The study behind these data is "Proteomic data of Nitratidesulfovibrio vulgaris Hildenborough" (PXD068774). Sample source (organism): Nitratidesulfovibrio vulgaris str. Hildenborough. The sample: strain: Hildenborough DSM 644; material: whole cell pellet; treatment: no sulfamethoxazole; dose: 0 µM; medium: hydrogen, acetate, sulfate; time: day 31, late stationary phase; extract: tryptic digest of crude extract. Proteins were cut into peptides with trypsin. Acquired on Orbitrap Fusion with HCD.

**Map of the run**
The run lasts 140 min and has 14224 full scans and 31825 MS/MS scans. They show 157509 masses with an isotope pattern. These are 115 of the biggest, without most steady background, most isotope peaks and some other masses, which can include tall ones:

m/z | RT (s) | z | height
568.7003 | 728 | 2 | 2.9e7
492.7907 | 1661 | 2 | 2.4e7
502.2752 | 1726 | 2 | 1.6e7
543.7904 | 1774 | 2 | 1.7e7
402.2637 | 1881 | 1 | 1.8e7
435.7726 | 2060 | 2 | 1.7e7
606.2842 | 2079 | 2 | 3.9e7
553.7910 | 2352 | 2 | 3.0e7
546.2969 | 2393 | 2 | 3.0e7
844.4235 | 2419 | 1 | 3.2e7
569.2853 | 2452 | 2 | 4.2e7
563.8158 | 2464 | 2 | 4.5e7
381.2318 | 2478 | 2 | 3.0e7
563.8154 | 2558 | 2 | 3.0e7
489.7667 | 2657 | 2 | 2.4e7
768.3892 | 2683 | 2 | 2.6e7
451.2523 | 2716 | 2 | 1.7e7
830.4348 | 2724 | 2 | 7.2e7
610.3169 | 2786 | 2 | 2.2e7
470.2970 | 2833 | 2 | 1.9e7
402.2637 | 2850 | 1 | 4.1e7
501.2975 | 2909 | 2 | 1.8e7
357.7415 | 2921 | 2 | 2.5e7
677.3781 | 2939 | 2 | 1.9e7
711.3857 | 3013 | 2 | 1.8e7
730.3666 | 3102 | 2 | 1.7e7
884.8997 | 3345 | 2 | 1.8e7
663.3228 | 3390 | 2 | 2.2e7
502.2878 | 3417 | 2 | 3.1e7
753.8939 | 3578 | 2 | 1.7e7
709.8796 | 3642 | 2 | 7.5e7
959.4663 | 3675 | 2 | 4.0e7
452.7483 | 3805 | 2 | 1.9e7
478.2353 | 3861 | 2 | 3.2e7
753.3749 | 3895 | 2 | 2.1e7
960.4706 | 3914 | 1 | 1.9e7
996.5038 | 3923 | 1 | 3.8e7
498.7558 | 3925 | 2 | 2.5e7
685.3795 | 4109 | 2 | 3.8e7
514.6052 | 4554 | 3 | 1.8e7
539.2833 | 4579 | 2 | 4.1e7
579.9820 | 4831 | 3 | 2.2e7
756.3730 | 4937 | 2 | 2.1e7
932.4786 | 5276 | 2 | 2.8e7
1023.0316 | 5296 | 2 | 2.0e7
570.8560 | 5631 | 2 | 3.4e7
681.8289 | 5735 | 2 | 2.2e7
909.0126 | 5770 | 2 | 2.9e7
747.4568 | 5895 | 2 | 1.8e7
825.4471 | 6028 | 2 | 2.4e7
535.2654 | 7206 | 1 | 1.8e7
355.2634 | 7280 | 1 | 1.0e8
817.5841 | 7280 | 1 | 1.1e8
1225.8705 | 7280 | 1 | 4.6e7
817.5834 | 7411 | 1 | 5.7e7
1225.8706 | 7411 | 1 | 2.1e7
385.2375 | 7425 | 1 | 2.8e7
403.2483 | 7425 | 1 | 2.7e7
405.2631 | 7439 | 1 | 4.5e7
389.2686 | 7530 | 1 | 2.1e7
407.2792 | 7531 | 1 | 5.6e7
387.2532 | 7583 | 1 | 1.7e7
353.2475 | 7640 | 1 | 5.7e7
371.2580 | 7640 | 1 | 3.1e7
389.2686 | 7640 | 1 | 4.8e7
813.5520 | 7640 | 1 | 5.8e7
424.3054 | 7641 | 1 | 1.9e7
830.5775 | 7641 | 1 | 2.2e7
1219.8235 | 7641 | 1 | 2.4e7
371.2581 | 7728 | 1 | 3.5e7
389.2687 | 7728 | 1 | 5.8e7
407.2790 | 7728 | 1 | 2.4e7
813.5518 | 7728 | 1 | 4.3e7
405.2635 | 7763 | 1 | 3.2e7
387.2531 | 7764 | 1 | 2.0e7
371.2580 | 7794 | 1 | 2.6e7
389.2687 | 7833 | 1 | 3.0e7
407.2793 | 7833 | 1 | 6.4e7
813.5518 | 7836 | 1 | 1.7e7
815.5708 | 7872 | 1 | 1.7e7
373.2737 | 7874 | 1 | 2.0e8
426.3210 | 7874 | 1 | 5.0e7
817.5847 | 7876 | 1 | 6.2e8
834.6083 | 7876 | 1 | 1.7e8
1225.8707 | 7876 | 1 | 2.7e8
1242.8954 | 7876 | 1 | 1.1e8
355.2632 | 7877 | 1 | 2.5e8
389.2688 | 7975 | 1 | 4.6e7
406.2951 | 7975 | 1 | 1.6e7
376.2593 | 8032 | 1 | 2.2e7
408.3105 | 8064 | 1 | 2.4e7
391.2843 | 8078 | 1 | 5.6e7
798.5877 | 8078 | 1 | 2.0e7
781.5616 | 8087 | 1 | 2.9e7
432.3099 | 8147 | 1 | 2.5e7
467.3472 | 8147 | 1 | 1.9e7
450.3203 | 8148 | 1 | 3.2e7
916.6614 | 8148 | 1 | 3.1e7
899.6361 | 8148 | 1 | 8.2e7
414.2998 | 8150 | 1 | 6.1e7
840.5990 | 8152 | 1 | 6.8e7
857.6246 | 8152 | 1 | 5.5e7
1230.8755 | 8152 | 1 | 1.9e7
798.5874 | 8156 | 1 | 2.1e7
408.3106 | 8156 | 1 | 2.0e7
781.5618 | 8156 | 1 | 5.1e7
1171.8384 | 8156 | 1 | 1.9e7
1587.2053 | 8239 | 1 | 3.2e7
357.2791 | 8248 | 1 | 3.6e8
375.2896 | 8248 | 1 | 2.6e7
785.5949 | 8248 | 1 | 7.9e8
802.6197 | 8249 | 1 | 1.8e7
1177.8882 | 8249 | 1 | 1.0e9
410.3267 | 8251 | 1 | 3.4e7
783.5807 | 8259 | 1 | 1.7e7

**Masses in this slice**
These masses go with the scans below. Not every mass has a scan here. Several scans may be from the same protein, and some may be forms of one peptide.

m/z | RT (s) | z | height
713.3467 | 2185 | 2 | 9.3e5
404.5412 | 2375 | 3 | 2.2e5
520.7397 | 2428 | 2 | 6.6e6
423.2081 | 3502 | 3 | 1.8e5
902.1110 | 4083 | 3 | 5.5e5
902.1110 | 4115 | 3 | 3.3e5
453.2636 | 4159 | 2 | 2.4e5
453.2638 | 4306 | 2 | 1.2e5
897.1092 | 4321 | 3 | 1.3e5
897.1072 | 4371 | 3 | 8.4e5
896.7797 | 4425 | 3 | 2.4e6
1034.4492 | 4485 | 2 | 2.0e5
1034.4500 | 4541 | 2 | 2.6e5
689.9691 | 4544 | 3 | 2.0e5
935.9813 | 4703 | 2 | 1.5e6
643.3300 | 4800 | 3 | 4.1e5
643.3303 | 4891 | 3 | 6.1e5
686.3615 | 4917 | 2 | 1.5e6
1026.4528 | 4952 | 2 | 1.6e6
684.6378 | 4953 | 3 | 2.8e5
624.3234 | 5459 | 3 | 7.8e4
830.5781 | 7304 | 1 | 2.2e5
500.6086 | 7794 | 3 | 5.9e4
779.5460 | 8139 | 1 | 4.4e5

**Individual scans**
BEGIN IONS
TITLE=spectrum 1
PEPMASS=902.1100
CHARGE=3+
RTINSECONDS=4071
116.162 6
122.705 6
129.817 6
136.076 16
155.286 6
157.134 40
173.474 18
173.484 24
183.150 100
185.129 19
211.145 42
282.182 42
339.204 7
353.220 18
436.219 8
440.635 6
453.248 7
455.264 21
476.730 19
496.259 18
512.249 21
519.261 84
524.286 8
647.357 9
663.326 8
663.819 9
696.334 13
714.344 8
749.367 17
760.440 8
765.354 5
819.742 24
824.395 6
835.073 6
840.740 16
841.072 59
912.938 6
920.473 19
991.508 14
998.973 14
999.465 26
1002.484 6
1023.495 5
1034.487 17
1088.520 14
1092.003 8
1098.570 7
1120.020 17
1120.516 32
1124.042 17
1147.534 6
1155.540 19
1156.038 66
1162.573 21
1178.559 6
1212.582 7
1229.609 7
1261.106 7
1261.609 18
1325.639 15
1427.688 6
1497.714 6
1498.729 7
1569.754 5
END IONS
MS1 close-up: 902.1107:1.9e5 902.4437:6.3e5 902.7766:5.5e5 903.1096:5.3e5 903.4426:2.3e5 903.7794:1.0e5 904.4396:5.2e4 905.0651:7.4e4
Fragment matches: y5 = 519.261 | y6 +K = 647.357 | y7 +L = 760.440 | y8 +C[Carbamidomethyl] = 920.473 | y9 +A = 991.508 | y9++ = 496.259 | y11 +GN = 1162.573 | y12 +Y = 1325.639 | y12++ = 663.326 | y14 +AT = 1497.714 | y14++ = 749.367 | y17++ +QQA = 912.938 | y19++ +GD = 998.973 | y20++ +A = 1034.487 | y22++ +GN = 1120.020 | y23++ +A = 1155.540 | y25+++ +PI = 840.740 | b2 +AI = 185.129 | b3 +P = 282.182 | y5-CH4SO = 455.264 | y10-NH3 = 1088.520 | y11-CH4SO = 1098.570 | y20-CH4SO++ = 1002.484 | a2 = 157.134 | int(PIAG) = 339.204 | int(PIAGN) = 453.248 | int(PIAGNA) = 524.286 | Y immonium = 136.076 | y19++ M+1 = 999.465 | y22++ M+1 = 1120.516 | y14 M+1 = 1498.729
Rank 1: AIPIAGNAGDQQAATYGNAC[Carbamidomethyl]LKPGM[Oxidation]AK
Confidence in the match: confident
Protein: Glycerol kinase (glpK, Q726H4)

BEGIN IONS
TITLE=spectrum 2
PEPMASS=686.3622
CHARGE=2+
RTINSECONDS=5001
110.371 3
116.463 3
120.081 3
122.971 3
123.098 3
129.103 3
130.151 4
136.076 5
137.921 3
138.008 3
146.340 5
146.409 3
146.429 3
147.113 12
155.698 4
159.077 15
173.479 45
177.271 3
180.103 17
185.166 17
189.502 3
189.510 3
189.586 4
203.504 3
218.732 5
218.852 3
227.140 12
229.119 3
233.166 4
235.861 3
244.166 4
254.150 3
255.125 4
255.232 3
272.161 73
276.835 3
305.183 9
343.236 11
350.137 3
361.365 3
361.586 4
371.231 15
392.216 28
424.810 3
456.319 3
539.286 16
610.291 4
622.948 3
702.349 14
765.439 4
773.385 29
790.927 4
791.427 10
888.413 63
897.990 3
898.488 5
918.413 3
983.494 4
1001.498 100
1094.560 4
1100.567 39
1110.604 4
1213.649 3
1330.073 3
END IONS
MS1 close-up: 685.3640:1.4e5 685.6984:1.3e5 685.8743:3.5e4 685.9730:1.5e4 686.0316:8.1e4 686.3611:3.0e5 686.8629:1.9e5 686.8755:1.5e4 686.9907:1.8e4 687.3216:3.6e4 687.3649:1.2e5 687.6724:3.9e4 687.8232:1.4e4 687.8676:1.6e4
Fragment matches: y1 +K = 147.113 | y3 +GT = 305.183 | y4 +S = 392.216 | y5 +F = 539.286 | y6 +Y = 702.349 | y7 +A = 773.385 | y8 +D = 888.413 | y9 +L = 1001.498 | y10 +V = 1100.567 | y11 +L = 1213.649 | b2 +TG = 159.077 | b3 +L = 272.161 | b4 +V = 371.231 | y1-H2O = 129.103 | y9-H2O = 983.494 | b3-H2O = 254.150 | a3 = 244.166 | a4 = 343.236 | int(LD) = 229.119 | int(DAY) = 350.137 | F immonium = 120.081 | Y immonium = 136.076
Rank 1: TGLVLDAYFSGTK
Confidence in the match: confident
Protein: Glycerol kinase (glpK, Q726H4)

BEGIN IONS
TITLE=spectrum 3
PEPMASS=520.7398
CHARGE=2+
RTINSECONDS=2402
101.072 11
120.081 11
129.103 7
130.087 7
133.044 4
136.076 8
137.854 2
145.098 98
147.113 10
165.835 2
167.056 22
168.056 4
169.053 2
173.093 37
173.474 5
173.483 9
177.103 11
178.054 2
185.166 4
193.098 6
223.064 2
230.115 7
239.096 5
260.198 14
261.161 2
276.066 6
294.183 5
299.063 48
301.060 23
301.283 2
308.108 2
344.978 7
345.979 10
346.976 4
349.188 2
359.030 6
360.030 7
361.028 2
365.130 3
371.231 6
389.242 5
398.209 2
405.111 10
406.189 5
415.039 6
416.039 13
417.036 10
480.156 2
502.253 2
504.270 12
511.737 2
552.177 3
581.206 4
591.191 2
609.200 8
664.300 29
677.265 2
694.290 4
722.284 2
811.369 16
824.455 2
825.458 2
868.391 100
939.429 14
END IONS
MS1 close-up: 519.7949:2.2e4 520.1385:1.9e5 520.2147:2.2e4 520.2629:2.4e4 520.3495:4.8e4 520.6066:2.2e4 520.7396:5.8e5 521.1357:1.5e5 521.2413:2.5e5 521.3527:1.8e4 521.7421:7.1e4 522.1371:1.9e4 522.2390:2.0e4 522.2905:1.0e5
Fragment matches: y1 +K = 147.113 | y2 +L = 260.198 | y3 +E = 389.242 | y4 +D = 504.270 | y5 +C[Carbamidomethyl] = 664.300 | y6 +F = 811.369 | y6++ = 406.189 | y7 +G = 868.391 | y8 +A = 939.429 | b2 +TA = 173.093 | b3 +G = 230.115 | y1-H2O = 129.103 | y1-NH3 = 130.087 | y3-H2O = 371.231 | a2 = 145.098 | precursor-H2O++ = 511.737 | int(C[Carbamidomethyl]D) = 276.066 | int(FC[Carbamidomethyl]) = 308.108 | int(GFC[Carbamidomethyl]) = 365.130 | int(C[Carbamidomethyl]DE) = 405.111 | int(GFC[Carbamidomethyl]D) = 480.156 | int(FC[Carbamidomethyl]DE) = 552.177 | F immonium = 120.081 | C(cam) immonium = 133.044
Rank 1: TAGFC[Carbamidomethyl]DELK
Confidence in the match: confident
Protein: Glycerol kinase (glpK, Q726H4)

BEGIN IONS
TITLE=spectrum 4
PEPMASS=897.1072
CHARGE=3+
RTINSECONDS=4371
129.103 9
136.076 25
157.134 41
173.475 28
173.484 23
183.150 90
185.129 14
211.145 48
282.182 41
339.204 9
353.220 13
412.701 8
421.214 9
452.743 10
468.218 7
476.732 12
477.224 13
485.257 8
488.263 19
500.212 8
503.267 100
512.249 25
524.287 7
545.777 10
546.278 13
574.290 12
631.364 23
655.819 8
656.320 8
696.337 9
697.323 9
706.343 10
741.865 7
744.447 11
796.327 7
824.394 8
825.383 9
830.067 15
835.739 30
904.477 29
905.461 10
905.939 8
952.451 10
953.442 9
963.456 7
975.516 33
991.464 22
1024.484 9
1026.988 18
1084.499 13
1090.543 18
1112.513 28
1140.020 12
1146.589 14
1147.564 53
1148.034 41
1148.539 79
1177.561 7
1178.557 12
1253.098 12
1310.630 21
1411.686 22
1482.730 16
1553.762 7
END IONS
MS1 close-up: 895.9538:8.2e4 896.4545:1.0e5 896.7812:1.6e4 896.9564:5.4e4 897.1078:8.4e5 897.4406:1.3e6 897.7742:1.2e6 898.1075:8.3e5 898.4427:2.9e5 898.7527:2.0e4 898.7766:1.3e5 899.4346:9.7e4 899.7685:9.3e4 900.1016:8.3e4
Compared with scan 1, the neutral mass is about 15.01 Da lighter. Recurring here: that scan's b2 and b3. Moved by the same mass, divided by the ion's charge: that scan's y11 to 1147.564, y12 to 1310.630, y12++ to 655.819, y14 to 1482.730, y14++ to 741.865.
Fragment matches: y5 = 503.267 | y6 +K = 631.364 | y7 +L = 744.447 | y8 +C[Carbamidomethyl] = 904.477 | y8++ = 452.743 | y9 +A = 975.516 | y9++ = 488.263 | y10 +N[Deamidated] = 1090.543 | y10++ = 545.777 | y11 +G = 1147.564 | y11++ = 574.290 | y12 +Y = 1310.630 | y12++ = 655.819 | y13 +T = 1411.686 | y13++ = 706.343 | y14 +A = 1482.730 | y14++ = 741.865 | y15 +A = 1553.762 | y19++ = 991.464 | y20++ +A = 1026.988 | y22++ +GN = 1112.513 | y23++ +A = 1148.034 | y25++ +PI = 1253.098 | y25+++ = 835.739 | b2 +AI = 185.129 | b3 +P = 282.182 | y1-H2O = 129.103 | a2 = 157.134 | int(IP-CO) = 183.150 | int(IP) = 211.145 | int(PIAG) = 339.204 | int(PIAGNA) = 524.287 | Y immonium = 136.076 | y10++ M+1 = 546.278 | y12++ M+1 = 656.320 | y23++ M+1 = 1148.539
Rank 1: AIPIAGNAGDQQAATYGN[Deamidated]AC[Carbamidomethyl]LKPGMAK
Confidence in the match: confident
Protein: Glycerol kinase (glpK, Q726H4)

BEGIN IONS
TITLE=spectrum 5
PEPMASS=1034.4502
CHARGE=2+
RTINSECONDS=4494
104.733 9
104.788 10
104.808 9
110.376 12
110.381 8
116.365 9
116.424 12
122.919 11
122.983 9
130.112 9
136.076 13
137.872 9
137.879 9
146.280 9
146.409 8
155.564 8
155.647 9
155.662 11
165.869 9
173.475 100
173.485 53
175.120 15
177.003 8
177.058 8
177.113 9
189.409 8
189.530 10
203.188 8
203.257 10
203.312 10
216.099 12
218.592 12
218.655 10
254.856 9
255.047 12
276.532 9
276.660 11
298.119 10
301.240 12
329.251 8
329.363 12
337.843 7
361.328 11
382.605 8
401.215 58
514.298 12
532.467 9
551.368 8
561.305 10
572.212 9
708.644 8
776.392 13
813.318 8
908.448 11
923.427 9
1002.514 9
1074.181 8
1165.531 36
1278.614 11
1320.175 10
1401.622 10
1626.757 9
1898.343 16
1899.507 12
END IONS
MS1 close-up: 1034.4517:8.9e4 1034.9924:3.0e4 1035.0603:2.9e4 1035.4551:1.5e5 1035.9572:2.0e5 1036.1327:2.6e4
Fragment matches: y1 +R = 175.120 | y5 = 561.305 | y7 +NT = 776.392 | y8 +M[Oxidation] = 923.427 | b2 +NT = 216.099 | Y immonium = 136.076
Rank 1: NTYGTGC[Carbamidomethyl]FMLM[Oxidation]NTGTEVR
Confidence in the match: likely
Next best: NTYGTGC[Carbamidomethyl]FM[Oxidation]LMNTGTEVR - unlikely
Localization is not certain.
Protein: Glycerol kinase (glpK, Q726H4)

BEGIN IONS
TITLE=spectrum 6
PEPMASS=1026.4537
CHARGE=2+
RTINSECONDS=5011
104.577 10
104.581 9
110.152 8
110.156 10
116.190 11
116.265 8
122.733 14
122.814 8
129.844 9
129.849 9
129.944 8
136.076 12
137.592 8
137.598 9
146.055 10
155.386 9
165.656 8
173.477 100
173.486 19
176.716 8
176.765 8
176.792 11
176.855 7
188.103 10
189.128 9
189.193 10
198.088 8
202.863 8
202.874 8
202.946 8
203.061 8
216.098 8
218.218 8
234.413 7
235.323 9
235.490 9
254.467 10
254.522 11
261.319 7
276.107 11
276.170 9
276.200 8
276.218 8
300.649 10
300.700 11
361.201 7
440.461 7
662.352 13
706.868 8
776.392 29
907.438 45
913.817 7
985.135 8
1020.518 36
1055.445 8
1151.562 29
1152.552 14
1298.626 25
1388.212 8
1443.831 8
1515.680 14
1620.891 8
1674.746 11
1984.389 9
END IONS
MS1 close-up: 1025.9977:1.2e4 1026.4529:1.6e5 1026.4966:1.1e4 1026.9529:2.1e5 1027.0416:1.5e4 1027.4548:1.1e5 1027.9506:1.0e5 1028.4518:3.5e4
Fragment matches: y6 = 662.352 | y7 +N = 776.392 | y8 +M = 907.438 | y9 +L = 1020.518 | y10 +M = 1151.562 | y11 +F = 1298.626 | y13 +GC[Carbamidomethyl] = 1515.680 | b2 +NT = 216.098 | b2-H2O = 198.088 | a2 = 188.103 | Y immonium = 136.076
Rank 1: NTYGTGC[Carbamidomethyl]FMLMNTGTEVR
Confidence in the match: probable
Protein: Glycerol kinase (glpK, Q726H4)

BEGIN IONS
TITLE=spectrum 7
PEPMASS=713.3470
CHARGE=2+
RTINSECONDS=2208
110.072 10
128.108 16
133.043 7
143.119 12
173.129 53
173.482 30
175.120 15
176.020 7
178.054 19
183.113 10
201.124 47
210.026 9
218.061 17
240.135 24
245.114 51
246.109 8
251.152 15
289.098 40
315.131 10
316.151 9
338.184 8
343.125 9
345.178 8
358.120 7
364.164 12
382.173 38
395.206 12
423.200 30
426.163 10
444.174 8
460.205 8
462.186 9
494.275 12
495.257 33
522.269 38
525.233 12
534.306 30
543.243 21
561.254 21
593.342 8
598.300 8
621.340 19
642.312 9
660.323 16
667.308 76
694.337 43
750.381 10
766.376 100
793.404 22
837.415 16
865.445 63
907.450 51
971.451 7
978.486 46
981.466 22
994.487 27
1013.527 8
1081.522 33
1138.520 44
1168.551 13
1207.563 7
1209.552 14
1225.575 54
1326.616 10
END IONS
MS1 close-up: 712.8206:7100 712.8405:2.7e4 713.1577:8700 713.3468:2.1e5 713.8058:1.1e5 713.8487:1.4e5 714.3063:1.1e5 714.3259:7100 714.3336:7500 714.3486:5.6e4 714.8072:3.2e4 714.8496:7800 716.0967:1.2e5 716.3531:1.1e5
Fragment matches: y2 +PE = 245.114 | y3 +H = 382.173 | y4 +I = 495.257 | y6 +GD = 667.308 | y7 +V = 766.376 | y8 +V = 865.445 | y9 +E = 994.487 | y10 +S = 1081.522 | y11 +S = 1168.551 | y12 +G = 1225.575 | y13 +T = 1326.616 | b2 +VT = 201.124 | b4 +GS = 345.178 | b6 +SE = 561.254 | b7 +V = 660.323 | y3-H2O = 364.164 | y12-H2O = 1207.563 | b2-H2O = 183.113 | b3-H2O = 240.135 | b6-H2O = 543.243 | b7-H2O = 642.312 | a2 = 173.129 | int(TGS) = 246.109 | int(IH) = 251.152 | int(SEV) = 316.151 | int(GDIH) = 423.200 | H immonium = 110.072
Rank 1: VTGSSEVVGDIHPE
Confidence in the match: confident
Protein: Glycerol kinase (glpK, Q726H4)

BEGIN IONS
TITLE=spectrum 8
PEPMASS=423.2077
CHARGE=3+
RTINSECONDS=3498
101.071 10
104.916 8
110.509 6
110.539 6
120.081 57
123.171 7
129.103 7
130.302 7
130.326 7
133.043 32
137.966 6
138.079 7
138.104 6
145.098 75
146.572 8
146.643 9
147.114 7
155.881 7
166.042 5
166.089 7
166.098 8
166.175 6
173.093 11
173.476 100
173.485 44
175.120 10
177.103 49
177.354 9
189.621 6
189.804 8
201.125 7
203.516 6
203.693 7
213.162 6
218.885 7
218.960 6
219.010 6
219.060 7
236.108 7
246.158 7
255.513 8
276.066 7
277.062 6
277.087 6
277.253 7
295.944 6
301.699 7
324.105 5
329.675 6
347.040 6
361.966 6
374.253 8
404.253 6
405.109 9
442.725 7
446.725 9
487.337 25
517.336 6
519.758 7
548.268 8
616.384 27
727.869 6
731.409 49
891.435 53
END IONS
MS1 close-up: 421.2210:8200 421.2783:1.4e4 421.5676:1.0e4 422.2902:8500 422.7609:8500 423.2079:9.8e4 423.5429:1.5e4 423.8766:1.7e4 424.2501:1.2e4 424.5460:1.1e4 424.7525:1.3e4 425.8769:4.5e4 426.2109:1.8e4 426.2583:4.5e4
Compared with scan 3, this peptide measures about 227.14 Da heavier. Shared peaks include that scan's b2. Shifted by that mass: scan 3's y1 to 374.253 (y3 here), y2 to 487.337 (y4 here), y3 to 616.384 (y5 here), y4 to 731.409 (y6 here), y5 to 891.435 (y7 here).
Fragment matches: y1 +R = 175.120 | y2 +A = 246.158 | y3 +K = 374.253 | y4 +L = 487.337 | y5 +E = 616.384 | y6 +D = 731.409 | y7 +C[Carbamidomethyl] = 891.435 | y8++ +F = 519.758 | y9++ +G = 548.268 | b2 +TA = 173.093 | a2 = 145.098 | int(C[Carbamidomethyl]DE) = 405.109 | F immonium = 120.081 | C(cam) immonium = 133.043
Rank 1: TAGFC[Carbamidomethyl]DELKAR
Confidence in the match: confident
Protein: Glycerol kinase (glpK, Q726H4)

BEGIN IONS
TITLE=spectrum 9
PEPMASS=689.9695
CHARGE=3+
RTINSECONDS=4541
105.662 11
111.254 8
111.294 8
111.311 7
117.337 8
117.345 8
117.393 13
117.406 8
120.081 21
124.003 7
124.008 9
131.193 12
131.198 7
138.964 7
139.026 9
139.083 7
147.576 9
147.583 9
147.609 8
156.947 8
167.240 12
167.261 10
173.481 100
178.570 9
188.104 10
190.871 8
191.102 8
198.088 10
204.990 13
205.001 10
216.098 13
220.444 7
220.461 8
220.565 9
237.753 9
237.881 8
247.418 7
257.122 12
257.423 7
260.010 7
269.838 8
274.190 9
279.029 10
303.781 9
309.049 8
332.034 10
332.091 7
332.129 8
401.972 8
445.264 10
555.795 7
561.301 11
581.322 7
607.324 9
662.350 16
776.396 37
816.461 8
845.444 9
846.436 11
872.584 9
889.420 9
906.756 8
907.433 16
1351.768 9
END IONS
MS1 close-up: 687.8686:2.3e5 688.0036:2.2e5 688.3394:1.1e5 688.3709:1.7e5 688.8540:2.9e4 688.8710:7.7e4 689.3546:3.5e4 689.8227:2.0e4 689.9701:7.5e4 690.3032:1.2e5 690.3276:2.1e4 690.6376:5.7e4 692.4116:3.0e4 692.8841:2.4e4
Relative to scan 6, this peptide measures about 15.99 Da heavier. Shared peaks include that scan's b2, y6, y7 and y8.
Fragment matches: y2 +VR = 274.190 | y5 +GTE = 561.301 | y6 +T = 662.350 | y7 +N = 776.396 | y8 +M = 907.433 | b2 +NT = 216.098 | y8-H2O = 889.420 | b2-H2O = 198.088 | a2 = 188.104 | F immonium = 120.081
Rank 1: NTYGTGC[Carbamidomethyl]FM[Oxidation]LMNTGTEVR
Confidence in the match: probable
Protein: Glycerol kinase (glpK, Q726H4)

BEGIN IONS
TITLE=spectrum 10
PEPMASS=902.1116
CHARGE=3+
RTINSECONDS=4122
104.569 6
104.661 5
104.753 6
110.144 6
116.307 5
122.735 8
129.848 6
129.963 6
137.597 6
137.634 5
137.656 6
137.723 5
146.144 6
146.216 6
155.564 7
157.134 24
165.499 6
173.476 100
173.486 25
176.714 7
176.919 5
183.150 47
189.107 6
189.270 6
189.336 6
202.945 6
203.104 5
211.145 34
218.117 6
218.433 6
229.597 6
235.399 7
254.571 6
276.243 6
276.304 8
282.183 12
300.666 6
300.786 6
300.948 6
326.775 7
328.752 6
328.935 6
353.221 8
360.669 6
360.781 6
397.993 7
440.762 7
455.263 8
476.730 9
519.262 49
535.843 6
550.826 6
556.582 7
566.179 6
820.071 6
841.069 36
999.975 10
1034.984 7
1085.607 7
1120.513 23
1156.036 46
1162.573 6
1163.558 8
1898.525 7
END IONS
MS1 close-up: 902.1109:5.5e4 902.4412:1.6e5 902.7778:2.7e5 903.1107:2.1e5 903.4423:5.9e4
Same precursor as scan 1. The peaks in common include that scan's b3, y5 and y11.
Fragment matches: y5 = 519.262 | y11 = 1162.573 | b3 +AIP = 282.183 | y5-CH4SO = 455.263 | a2 = 157.134
Rank 1: AIPIAGNAGDQQAATYGNAC[Carbamidomethyl]LKPGM[Oxidation]AK
Confidence in the match: possible
Protein: Glycerol kinase (glpK, Q726H4), if the peptide is right

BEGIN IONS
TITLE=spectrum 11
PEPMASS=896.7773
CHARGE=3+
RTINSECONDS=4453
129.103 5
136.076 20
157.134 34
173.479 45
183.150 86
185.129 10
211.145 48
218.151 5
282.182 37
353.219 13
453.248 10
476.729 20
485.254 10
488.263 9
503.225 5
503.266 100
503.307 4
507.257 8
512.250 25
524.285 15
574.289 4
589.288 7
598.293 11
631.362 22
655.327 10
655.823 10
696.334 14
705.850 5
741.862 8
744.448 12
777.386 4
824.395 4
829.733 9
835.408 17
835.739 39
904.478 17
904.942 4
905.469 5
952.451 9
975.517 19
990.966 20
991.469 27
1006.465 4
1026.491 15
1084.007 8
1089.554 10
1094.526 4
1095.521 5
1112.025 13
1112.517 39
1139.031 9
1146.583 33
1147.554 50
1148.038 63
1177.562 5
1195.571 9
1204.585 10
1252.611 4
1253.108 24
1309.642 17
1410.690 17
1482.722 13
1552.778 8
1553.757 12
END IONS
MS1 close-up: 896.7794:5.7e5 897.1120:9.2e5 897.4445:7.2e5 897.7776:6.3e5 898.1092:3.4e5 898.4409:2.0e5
Against scan 4, the neutral mass is about 0.99 Da lighter. Shared peaks include scan 4's b2, b3, y5, y6, y7, y8, y9 and y9++. Moved by the same mass, divided by the ion's charge: that scan's y10 to 1089.554, y11 to 1146.583, y12 to 1309.642, y12++ to 655.327, y13 to 1410.690.
Fragment matches: y2 +AK = 218.151 | y5 +PGM = 503.266 | y6 +K = 631.362 | y7 +L = 744.448 | y8 +C[Carbamidomethyl] = 904.478 | y9 +A = 975.517 | y9++ = 488.263 | y10 +N = 1089.554 | y11 +G = 1146.583 | y12 +Y = 1309.642 | y12++ = 655.327 | y13 +T = 1410.690 | y13++ = 705.850 | y15 +AA = 1552.778 | y17++ +QQ = 904.942 | y19++ +GD = 990.966 | y20++ +A = 1026.491 | y22++ +GN = 1112.025 | y25++ +PIA = 1252.611 | y25+++ = 835.408 | b2 +AI = 185.129 | b3 +P = 282.182 | y1-H2O = 129.103 | y23-NH3++ = 1139.031 | y24-NH3++ = 1195.571 | a2 = 157.134 | int(IP-CO) = 183.150 | int(IP) = 211.145 | int(PIAGN) = 453.248 | int(PIAGNA) = 524.285 | Y immonium = 136.076 | y12++ M+1 = 655.823 | y25+++ M+1 = 835.739 | y19++ M+1 = 991.469
Rank 1: AIPIAGNAGDQQAATYGNAC[Carbamidomethyl]LKPGMAK
Confidence in the match: confident
Protein: Glycerol kinase (glpK, Q726H4)

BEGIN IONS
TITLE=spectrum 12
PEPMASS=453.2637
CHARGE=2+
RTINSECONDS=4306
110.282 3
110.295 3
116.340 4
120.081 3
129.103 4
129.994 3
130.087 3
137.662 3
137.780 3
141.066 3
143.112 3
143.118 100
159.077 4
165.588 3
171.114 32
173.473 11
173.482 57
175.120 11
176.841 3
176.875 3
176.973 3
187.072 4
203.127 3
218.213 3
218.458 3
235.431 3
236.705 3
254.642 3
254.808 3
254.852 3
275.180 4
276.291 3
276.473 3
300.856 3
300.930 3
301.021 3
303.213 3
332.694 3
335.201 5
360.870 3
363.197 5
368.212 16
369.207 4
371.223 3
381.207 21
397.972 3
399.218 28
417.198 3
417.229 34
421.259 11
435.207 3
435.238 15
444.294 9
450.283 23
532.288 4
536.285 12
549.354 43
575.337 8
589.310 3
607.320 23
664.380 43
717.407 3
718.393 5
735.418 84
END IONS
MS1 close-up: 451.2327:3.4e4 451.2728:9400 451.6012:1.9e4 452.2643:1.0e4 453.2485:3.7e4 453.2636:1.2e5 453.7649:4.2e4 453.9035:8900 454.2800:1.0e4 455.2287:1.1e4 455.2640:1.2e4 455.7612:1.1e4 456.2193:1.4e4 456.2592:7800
Fragment matches: y2 +RK = 303.213 | y3 +F = 450.283 | y4 +V = 549.354 | y4++ = 275.180 | y5 +D = 664.380 | y5++ = 332.694 | y6 +A = 735.418 | y6++ = 368.212 | b2 +GL = 171.114 | y1-H2O = 129.103 | y1-NH3 = 130.087 | y6-H2O = 717.407 | y6-NH3 = 718.393 | a2 = 143.118 | int(AD-CO) = 159.077 | int(AD) = 187.072 | F immonium = 120.081
Rank 1: GLADVFRK
Confidence in the match: confident
Protein: Glycerol kinase (glpK, Q726H4)

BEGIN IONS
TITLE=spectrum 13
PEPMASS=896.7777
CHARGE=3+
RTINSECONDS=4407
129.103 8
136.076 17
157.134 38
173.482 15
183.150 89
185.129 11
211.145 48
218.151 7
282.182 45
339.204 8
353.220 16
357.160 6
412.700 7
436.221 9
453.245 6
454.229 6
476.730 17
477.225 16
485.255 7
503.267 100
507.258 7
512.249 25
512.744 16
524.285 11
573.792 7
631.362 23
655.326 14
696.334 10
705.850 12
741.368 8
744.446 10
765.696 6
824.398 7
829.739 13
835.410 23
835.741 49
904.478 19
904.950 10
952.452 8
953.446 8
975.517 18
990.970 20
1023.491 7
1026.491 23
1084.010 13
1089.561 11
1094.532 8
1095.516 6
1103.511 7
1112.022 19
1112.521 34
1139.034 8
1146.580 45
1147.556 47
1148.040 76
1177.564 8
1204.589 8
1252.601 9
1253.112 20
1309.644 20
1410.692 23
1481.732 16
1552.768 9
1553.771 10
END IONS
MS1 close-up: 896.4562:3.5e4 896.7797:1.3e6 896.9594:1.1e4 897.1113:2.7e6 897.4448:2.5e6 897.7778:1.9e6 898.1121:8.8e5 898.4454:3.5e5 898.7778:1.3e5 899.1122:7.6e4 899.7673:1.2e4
The same precursor as scan 11. Recurring here: scan 11's y13++, y15, y17++, y19++, y20++, y22++, y25++ and y25+++.
Fragment matches: y2 +AK = 218.151 | y5 +PGM = 503.267 | y6 +K = 631.362 | y7 +L = 744.446 | y8 +C[Carbamidomethyl] = 904.478 | y9 +A = 975.517 | y10 +N = 1089.561 | y11 +G = 1146.580 | y11++ = 573.792 | y12 +Y = 1309.644 | y12++ = 655.326 | y13 +T = 1410.692 | y13++ = 705.850 | y14 +A = 1481.732 | y14++ = 741.368 | y15 +A = 1552.768 | y17++ +QQ = 904.950 | y19++ +GD = 990.970 | y20++ +A = 1026.491 | y22++ +GN = 1112.022 | y25++ +PIA = 1252.601 | y25+++ = 835.410 | b2 +AI = 185.129 | b3 +P = 282.182 | y1-H2O = 129.103 | y22-NH3++ = 1103.511 | y23-NH3++ = 1139.034 | a2 = 157.134 | int(IP-CO) = 183.150 | int(IP) = 211.145 | int(PIAG) = 339.204 | int(PGMA) = 357.160 | int(PIAGN) = 453.245 | int(PIAGNA) = 524.285 | Y immonium = 136.076 | y25+++ M+1 = 835.741 | y22++ M+1 = 1112.521 | y25++ M+1 = 1253.112 | y15 M+1 = 1553.771
Rank 1: AIPIAGNAGDQQAATYGNAC[Carbamidomethyl]LKPGMAK
Confidence in the match: confident
Protein: Glycerol kinase (glpK, Q726H4)

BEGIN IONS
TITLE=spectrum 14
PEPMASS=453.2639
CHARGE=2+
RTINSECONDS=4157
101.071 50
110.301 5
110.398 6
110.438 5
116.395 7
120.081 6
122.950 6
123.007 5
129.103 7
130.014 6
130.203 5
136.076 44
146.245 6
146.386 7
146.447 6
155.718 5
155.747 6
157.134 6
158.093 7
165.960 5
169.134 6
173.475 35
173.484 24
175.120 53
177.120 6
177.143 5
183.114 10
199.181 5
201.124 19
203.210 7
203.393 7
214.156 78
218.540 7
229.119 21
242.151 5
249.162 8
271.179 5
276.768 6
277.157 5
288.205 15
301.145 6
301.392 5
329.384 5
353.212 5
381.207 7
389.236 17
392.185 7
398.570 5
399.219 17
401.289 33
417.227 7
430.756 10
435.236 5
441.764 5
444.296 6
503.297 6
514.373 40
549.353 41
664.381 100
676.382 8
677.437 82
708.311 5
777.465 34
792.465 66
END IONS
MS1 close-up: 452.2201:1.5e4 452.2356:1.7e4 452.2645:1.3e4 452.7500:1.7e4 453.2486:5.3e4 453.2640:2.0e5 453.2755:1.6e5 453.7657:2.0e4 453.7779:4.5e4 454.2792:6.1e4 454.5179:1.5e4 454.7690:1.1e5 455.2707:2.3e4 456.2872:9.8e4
Fragment matches: y4 = 549.353 | y5 +D = 664.381 | b3 +GLA = 242.151 | y1-H2O = 129.103 | a3 = 214.156 | F immonium = 120.081
Rank 1: GLADVFRK
Confidence in the match: possible
Next best: GALDVFRK - unlikely
Two adjacent residues could be the other way round.
Protein: Glycerol kinase (glpK, Q726H4), if the peptide is right
Likely co-fragmented peptide: LDYLLLR [z=2] - y1 = 175.120 | b2 = 229.119 | y2 = 288.205 | b3 = 392.185 | y3 = 401.289 | y4 = 514.373 | y5 = 677.437 | y6 = 792.465

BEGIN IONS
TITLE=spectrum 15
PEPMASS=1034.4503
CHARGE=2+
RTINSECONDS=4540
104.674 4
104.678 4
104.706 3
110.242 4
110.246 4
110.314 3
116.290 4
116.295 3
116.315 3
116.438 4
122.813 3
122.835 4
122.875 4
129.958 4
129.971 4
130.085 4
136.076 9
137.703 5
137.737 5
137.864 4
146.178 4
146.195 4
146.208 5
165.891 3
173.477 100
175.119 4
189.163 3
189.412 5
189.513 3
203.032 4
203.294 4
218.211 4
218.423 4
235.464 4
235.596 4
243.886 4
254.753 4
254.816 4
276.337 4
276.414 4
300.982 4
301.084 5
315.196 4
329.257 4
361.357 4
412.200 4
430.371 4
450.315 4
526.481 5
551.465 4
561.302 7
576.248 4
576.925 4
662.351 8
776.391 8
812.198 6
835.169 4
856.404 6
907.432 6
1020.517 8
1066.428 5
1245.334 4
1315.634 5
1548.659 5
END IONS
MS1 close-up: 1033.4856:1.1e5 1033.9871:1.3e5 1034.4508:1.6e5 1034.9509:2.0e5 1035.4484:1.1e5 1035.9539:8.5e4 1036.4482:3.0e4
Same neutral mass as scan 9, at another charge and at about the same time. Shared peaks include that scan's y5, y6, y7 and y8.
Fragment matches: y1 +R = 175.119 | y5 = 561.302 | y6 +T = 662.351 | y7 +N = 776.391 | y8 +M = 907.432 | y9 +L = 1020.517 | b6-H2O = 576.248 | Y immonium = 136.076
Rank 1: NTYGTGC[Carbamidomethyl]FM[Oxidation]LMNTGTEVR
Confidence in the match: probable
Protein: Glycerol kinase (glpK, Q726H4)

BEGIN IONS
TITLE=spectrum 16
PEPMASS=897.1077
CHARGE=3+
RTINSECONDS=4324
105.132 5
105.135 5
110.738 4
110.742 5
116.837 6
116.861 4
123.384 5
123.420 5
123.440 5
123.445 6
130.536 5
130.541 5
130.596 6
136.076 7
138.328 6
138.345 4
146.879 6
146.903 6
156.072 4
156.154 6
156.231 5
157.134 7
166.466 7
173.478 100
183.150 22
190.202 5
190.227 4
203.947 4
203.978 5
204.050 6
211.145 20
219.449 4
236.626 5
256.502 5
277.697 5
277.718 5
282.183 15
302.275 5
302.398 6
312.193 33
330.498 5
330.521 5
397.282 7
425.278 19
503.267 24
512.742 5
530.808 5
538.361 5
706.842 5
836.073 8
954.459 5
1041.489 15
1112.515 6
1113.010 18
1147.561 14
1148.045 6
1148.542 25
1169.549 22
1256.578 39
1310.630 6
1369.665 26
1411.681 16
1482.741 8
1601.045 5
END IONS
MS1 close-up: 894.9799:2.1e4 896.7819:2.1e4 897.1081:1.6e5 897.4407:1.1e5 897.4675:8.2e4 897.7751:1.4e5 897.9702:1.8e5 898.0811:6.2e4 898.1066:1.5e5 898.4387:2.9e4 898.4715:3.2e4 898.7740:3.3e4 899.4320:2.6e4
Same precursor as scan 4. Recurring here: scan 4's b3, y5, y11, y12, y13, y22++ and y23++.
Fragment matches: y5 = 503.267 | y11 = 1147.561 | y12 +Y = 1310.630 | y13 +T = 1411.681 | y22++ = 1112.515 | y23++ +A = 1148.045 | b3 +AIP = 282.183 | a2 = 157.134 | Y immonium = 136.076
Rank 1: AIPIAGNAGDQQAATYGN[Deamidated]AC[Carbamidomethyl]LKPGMAK
Confidence in the match: probable
Protein: Glycerol kinase (glpK, Q726H4)

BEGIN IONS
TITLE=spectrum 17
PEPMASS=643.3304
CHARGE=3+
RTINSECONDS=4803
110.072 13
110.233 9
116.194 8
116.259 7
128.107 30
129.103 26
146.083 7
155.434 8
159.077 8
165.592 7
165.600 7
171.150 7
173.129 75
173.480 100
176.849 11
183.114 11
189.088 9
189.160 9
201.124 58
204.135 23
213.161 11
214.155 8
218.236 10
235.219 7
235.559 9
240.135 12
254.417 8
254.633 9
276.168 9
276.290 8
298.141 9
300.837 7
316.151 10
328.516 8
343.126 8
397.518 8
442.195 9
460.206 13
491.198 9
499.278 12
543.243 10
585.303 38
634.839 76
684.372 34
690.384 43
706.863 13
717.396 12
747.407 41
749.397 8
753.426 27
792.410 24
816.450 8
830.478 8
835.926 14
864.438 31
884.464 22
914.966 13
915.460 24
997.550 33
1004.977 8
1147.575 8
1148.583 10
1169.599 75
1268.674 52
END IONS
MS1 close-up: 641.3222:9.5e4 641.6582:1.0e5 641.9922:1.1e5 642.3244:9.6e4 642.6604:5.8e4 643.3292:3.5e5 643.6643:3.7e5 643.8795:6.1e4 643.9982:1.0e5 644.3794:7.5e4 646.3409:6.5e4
Against scan 7, this peptide measures about 502.29 Da heavier. The peaks in common include scan 7's b2. Shifted by that mass: that scan's y3 to 884.464 (y7 here), y4 to 997.550 (y8 here), y6 to 1169.599 (y10 here), y7 to 1268.674 (y11 here).
Fragment matches: y2 +GK = 204.135 | y6 = 690.384 | y7 +H[Carbamidomethyl] = 884.464 | y8 +I = 997.550 | y8++ = 499.278 | y10 +GD = 1169.599 | y10++ = 585.303 | y11 +V = 1268.674 | y11++ = 634.839 | y12++ +V = 684.372 | y14++ +SE = 792.410 | y15++ +S = 835.926 | y16++ +G = 864.438 | y17++ +T = 914.966 | b2 +VT = 201.124 | y1-H2O = 129.103 | b2-H2O = 183.114 | b3-H2O = 240.135 | b6-H2O = 543.243 | a2 = 173.129 | int(TG) = 159.077 | int(SEV-H2O) = 298.141 | int(SEV) = 316.151 | H immonium = 110.072 | y17++ M+1 = 915.460
Rank 1: VTGSSEVVGDIH[Carbamidomethyl]PEFLGK
Confidence in the match: possible
Next best: VTGSSEVVGDIHPE[Carbamidomethyl]FLGK - unlikely
Localization is not certain.
Protein: Glycerol kinase (glpK, Q726H4), if the peptide is right

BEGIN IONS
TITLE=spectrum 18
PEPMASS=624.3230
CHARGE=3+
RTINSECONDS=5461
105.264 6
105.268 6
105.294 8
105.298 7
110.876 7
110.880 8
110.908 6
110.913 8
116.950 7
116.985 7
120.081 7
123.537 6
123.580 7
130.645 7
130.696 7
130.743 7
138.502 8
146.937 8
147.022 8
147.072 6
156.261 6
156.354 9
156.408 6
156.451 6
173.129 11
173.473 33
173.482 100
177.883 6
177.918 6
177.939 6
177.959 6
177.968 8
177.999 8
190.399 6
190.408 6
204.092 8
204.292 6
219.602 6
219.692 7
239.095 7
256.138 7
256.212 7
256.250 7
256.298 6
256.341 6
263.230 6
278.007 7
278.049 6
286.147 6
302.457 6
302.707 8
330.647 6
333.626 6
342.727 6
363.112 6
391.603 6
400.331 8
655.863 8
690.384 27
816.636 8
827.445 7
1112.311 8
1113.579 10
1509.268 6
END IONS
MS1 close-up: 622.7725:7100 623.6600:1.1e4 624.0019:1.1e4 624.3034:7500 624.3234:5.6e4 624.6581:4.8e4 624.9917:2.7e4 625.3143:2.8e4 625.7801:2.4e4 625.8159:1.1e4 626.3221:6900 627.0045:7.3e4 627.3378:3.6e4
Fragment matches: y6 = 690.384 | y7 +H = 827.445 | y12++ = 655.863 | a2 = 173.129 | F immonium = 120.081
Rank 1: VTGSSEVVGDIHPEFLGK
Confidence in the match: possible
Protein: Glycerol kinase (glpK, Q726H4), if the peptide is right

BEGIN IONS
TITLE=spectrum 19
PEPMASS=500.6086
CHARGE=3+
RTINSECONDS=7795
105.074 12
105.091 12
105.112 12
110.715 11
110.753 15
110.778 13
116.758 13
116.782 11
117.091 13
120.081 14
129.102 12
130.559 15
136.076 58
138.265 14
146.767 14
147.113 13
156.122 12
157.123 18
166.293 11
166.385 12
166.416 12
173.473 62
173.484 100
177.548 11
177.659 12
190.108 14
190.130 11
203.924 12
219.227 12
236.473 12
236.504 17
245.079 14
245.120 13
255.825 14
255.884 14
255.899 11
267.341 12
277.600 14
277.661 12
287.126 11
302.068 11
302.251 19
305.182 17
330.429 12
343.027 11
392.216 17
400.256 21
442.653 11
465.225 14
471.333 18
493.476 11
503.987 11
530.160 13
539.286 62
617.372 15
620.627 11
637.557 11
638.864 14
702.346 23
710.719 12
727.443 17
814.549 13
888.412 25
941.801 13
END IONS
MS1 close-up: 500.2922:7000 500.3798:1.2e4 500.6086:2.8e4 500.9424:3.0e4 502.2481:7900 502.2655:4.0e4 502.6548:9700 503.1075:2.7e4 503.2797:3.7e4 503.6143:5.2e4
Compared with scan 2, this peptide measures about 128.09 Da heavier. The peaks in common include that scan's y1, y3, y4, y5, y6 and y8. Moved by the same mass: that scan's b3 to 400.256 (b4 here).
Fragment matches: y1 +K = 147.113 | y3 +GT = 305.182 | y4 +S = 392.216 | y5 +F = 539.286 | y6 +Y = 702.346 | y8 +DA = 888.412 | b4 = 400.256 | b7 +VLD = 727.443 | y1-H2O = 129.102 | F immonium = 120.081 | Y immonium = 136.076
Rank 1: KTGLVLDAYFSGTK
Confidence in the match: confident
Protein: Glycerol kinase (glpK, Q726H4)

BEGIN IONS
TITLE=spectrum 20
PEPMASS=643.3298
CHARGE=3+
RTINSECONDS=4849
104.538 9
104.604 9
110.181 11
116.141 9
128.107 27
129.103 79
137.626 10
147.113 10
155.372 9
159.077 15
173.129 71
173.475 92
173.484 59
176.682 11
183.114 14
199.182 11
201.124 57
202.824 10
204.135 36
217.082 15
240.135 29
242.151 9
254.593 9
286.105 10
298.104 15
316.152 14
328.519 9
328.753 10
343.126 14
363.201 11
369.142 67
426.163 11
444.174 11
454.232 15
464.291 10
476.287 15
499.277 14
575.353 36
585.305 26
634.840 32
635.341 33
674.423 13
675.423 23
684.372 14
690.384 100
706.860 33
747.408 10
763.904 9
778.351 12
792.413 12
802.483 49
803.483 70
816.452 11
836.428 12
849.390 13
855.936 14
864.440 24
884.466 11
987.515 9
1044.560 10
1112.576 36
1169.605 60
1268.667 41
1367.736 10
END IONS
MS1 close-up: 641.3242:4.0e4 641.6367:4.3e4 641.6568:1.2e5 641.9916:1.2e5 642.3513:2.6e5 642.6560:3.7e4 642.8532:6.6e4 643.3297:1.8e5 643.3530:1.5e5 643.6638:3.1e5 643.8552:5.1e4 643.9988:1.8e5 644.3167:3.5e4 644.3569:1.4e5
Compared with scan 7, the neutral mass is about 502.29 Da heavier. Shared peaks include scan 7's b2. Moved by the same mass: that scan's y3 to 884.466 (y7 here), y6 to 1169.605 (y10 here), y7 to 1268.667 (y11 here), y8 to 1367.736 (y12 here).
Fragment matches: y1 +K = 147.113 | y2 +G = 204.135 | y4 +FL = 464.291 | y6 +PE = 690.384 | y7 +H[Carbamidomethyl] = 884.466 | y8++ +I = 499.277 | y9 +D = 1112.576 | y10 +G = 1169.605 | y10++ = 585.305 | y11 +V = 1268.667 | y11++ = 634.840 | y12 +V = 1367.736 | y12++ = 684.372 | y14++ +SE = 792.413 | y16++ +GS = 864.440 | b2 +VT = 201.124 | y1-H2O = 129.103 | b2-H2O = 183.114 | b3-H2O = 240.135 | a2 = 173.129 | int(SEV) = 316.152 | y11++ M+1 = 635.341
Rank 1: VTGSSEVVGDIH[Carbamidomethyl]PEFLGK
Confidence in the match: likely
Protein: Glycerol kinase (glpK, Q726H4), if the peptide is right

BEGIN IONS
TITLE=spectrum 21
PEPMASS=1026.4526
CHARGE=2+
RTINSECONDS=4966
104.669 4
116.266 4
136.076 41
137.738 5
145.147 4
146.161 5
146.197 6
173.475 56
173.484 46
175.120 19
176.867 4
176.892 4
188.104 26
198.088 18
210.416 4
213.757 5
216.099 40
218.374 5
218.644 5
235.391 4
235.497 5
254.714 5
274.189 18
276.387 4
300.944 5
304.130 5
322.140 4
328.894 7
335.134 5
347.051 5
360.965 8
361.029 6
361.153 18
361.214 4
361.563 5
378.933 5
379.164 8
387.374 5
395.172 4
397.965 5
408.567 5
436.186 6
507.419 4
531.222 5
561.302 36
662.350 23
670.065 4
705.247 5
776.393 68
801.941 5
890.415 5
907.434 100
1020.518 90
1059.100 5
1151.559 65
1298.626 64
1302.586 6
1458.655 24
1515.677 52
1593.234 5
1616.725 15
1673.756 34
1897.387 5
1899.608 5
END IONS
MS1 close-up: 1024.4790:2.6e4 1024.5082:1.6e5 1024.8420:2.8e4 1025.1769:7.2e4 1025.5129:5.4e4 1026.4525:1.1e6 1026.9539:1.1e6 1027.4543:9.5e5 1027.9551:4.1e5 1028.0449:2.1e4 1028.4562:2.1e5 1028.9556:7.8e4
Same precursor as scan 6. Recurring here: that scan's b2, y6, y7, y8, y9, y10, y11 and y13.
Fragment matches: y1 +R = 175.120 | y2 +V = 274.189 | y5 +GTE = 561.302 | y6 +T = 662.350 | y7 +N = 776.393 | y8 +M = 907.434 | y9 +L = 1020.518 | y10 +M = 1151.559 | y11 +F = 1298.626 | y12 +C[Carbamidomethyl] = 1458.655 | y13 +G = 1515.677 | y14 +T = 1616.725 | y15 +G = 1673.756 | b2 +NT = 216.099 | b3 +Y = 379.164 | b4 +G = 436.186 | y8-NH3 = 890.415 | b2-H2O = 198.088 | b3-H2O = 361.153 | a2 = 188.104 | int(TYG-H2O) = 304.130 | int(TYG) = 322.140 | Y immonium = 136.076
Rank 1: NTYGTGC[Carbamidomethyl]FMLMNTGTEVR
Confidence in the match: confident
Protein: Glycerol kinase (glpK, Q726H4)

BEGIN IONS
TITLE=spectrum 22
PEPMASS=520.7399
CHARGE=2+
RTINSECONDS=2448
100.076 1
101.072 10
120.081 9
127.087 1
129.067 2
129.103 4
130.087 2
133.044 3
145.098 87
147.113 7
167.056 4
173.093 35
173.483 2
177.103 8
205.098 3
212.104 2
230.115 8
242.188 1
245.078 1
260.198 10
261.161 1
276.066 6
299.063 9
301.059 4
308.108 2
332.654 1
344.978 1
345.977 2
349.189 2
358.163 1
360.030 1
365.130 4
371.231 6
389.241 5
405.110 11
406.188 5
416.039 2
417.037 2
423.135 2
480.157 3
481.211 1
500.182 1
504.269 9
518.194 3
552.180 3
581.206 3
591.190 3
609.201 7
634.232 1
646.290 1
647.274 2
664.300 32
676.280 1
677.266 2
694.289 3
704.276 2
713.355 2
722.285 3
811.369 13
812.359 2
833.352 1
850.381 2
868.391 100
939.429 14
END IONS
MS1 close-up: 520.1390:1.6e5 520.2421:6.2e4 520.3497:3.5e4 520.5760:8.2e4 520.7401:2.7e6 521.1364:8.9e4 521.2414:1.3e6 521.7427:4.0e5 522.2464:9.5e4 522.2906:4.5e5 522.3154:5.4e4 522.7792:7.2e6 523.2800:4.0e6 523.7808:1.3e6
The same precursor as scan 3. The peaks in common include that scan's y2, y3, y4, y5, y6, y6++, y7 and y8.
Fragment matches: y1 +K = 147.113 | y2 +L = 260.198 | y3 +E = 389.241 | y4 +D = 504.269 | y5 +C[Carbamidomethyl] = 664.300 | y5++ = 332.654 | y6 +F = 811.369 | y6++ = 406.188 | y7 +G = 868.391 | y8 +A = 939.429 | b2 +TA = 173.093 | b3 +G = 230.115 | y1-H2O = 129.103 | y1-NH3 = 130.087 | y2-H2O = 242.188 | y3-H2O = 371.231 | y5-H2O = 646.290 | y5-NH3 = 647.274 | y7-H2O = 850.381 | b3-H2O = 212.104 | b6-H2O = 634.232 | a2 = 145.098 | int(AG-CO) = 101.072 | int(AG) = 129.067 | int(GF-CO) = 177.103 | int(GF) = 205.098 | int(DE) = 245.078 | int(C[Carbamidomethyl]D) = 276.066 | int(FC[Carbamidomethyl]) = 308.108 | int(DEL) = 358.163 | int(GFC[Carbamidomethyl]) = 365.130 | int(C[Carbamidomethyl]DE) = 405.110 | int(FC[Carbamidomethyl]D) = 423.135 | int(GFC[Carbamidomethyl]D) = 480.157 | int(C[Carbamidomethyl]DEL) = 518.194 | int(FC[Carbamidomethyl]DE) = 552.180 | F immonium = 120.081 | C(cam) immonium = 133.044
Rank 1: TAGFC[Carbamidomethyl]DELK
Confidence in the match: confident
Protein: Glycerol kinase (glpK, Q726H4)

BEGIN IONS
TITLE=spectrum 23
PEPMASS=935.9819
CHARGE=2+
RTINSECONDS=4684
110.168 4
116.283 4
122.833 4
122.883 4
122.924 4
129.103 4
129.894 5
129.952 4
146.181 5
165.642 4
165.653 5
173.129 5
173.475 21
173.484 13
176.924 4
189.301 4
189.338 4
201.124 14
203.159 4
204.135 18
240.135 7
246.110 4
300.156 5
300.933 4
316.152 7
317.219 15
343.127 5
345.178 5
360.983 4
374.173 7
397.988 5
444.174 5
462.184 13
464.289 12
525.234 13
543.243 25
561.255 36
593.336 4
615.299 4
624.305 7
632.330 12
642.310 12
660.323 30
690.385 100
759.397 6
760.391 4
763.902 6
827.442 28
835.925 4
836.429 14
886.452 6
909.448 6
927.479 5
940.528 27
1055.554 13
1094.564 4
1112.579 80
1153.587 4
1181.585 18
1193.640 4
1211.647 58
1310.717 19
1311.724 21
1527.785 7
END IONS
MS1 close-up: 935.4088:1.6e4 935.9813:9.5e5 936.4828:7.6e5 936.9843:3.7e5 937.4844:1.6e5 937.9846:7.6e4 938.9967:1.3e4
Relative to scan 7, this peptide measures about 445.27 Da heavier. Shared peaks include scan 7's b2, b4, b6 and b7. Moved by the same mass: scan 7's y2 to 690.385 (y6 here), y3 to 827.442 (y7 here), y4 to 940.528 (y8 here), y6 to 1112.579 (y10 here), y7 to 1211.647 (y11 here).
Fragment matches: y2 +GK = 204.135 | y3 +L = 317.219 | y4 +F = 464.289 | y5 +E = 593.336 | y6 +P = 690.385 | y7 +H = 827.442 | y8 +I = 940.528 | y9 +D = 1055.554 | y10 +G = 1112.579 | y11 +V = 1211.647 | y12 +V = 1310.717 | y14++ +SE = 763.902 | y16++ +GS = 835.925 | y17++ +T = 886.452 | b2 +VT = 201.124 | b4 +GS = 345.178 | b6 +SE = 561.255 | b7 +V = 660.323 | b8 +V = 759.397 | b12 = 1181.585 | y1-H2O = 129.103 | y10-H2O = 1094.564 | y11-H2O = 1193.640 | b3-H2O = 240.135 | b6-H2O = 543.243 | b7-H2O = 642.310 | a2 = 173.129 | a7 = 632.330 | a12 = 1153.587 | precursor-NH3++ = 927.479 | int(TGS) = 246.110 | int(SEV) = 316.152 | int(PEF) = 374.173 | y12 M+1 = 1311.724
Rank 1: VTGSSEVVGDIHPEFLGK
Confidence in the match: confident
Protein: Glycerol kinase (glpK, Q726H4)

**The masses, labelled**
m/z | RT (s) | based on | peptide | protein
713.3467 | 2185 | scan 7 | VTGSSEVVGDIHPE | glpK
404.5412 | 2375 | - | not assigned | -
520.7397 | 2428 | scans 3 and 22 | TAGFC[Carbamidomethyl]DELK | glpK
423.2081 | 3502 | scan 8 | TAGFC[Carbamidomethyl]DELKAR | glpK
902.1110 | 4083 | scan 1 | AIPIAGNAGDQQAATYGNAC[Carbamidomethyl]LKPGM[Oxidation]AK | glpK
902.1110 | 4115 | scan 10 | AIPIAGNAGDQQAATYGNAC[Carbamidomethyl]LKPGM[Oxidation]AK (uncertain) | glpK, if the peptide is right
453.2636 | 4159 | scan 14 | GLADVFRK (only a guess) | glpK, if the peptide is right
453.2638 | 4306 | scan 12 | GLADVFRK | glpK
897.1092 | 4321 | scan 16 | AIPIAGNAGDQQAATYGN[Deamidated]AC[Carbamidomethyl]LKPGMAK | glpK
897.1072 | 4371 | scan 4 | AIPIAGNAGDQQAATYGN[Deamidated]AC[Carbamidomethyl]LKPGMAK | glpK
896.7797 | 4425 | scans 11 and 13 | AIPIAGNAGDQQAATYGNAC[Carbamidomethyl]LKPGMAK | glpK
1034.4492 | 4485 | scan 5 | NTYGTGC[Carbamidomethyl]FMLM[Oxidation]NTGTEVR (site uncertain) | glpK
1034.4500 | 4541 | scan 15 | NTYGTGC[Carbamidomethyl]FM[Oxidation]LMNTGTEVR | glpK
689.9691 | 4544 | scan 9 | NTYGTGC[Carbamidomethyl]FM[Oxidation]LMNTGTEVR | glpK
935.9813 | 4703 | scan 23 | VTGSSEVVGDIHPEFLGK | glpK
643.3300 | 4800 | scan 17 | VTGSSEVVGDIH[Carbamidomethyl]PEFLGK (uncertain) | glpK, if the peptide is right
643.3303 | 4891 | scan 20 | VTGSSEVVGDIH[Carbamidomethyl]PEFLGK (uncertain) | glpK, if the peptide is right
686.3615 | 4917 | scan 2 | TGLVLDAYFSGTK | glpK
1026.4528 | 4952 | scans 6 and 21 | NTYGTGC[Carbamidomethyl]FMLMNTGTEVR | glpK
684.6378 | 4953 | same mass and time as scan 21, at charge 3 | NTYGTGC[Carbamidomethyl]FMLMNTGTEVR | glpK
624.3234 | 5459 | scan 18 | VTGSSEVVGDIHPEFLGK (uncertain) | glpK, if the peptide is right
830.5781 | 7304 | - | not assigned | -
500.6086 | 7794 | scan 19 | KTGLVLDAYFSGTK | glpK
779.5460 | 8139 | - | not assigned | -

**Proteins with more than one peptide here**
- Scans 1, 2, 3, 4, 5, 6, 7, 8, 9, 11, 12, 13, 15, 16, 19, 21, 22 and 23: 9 peptides of Glycerol kinase (glpK, Q726H4). These scans cover residues 107-139 and 216-278 of its 497 residues. Scans 10, 14, 17, 18 and 20 may belong here too.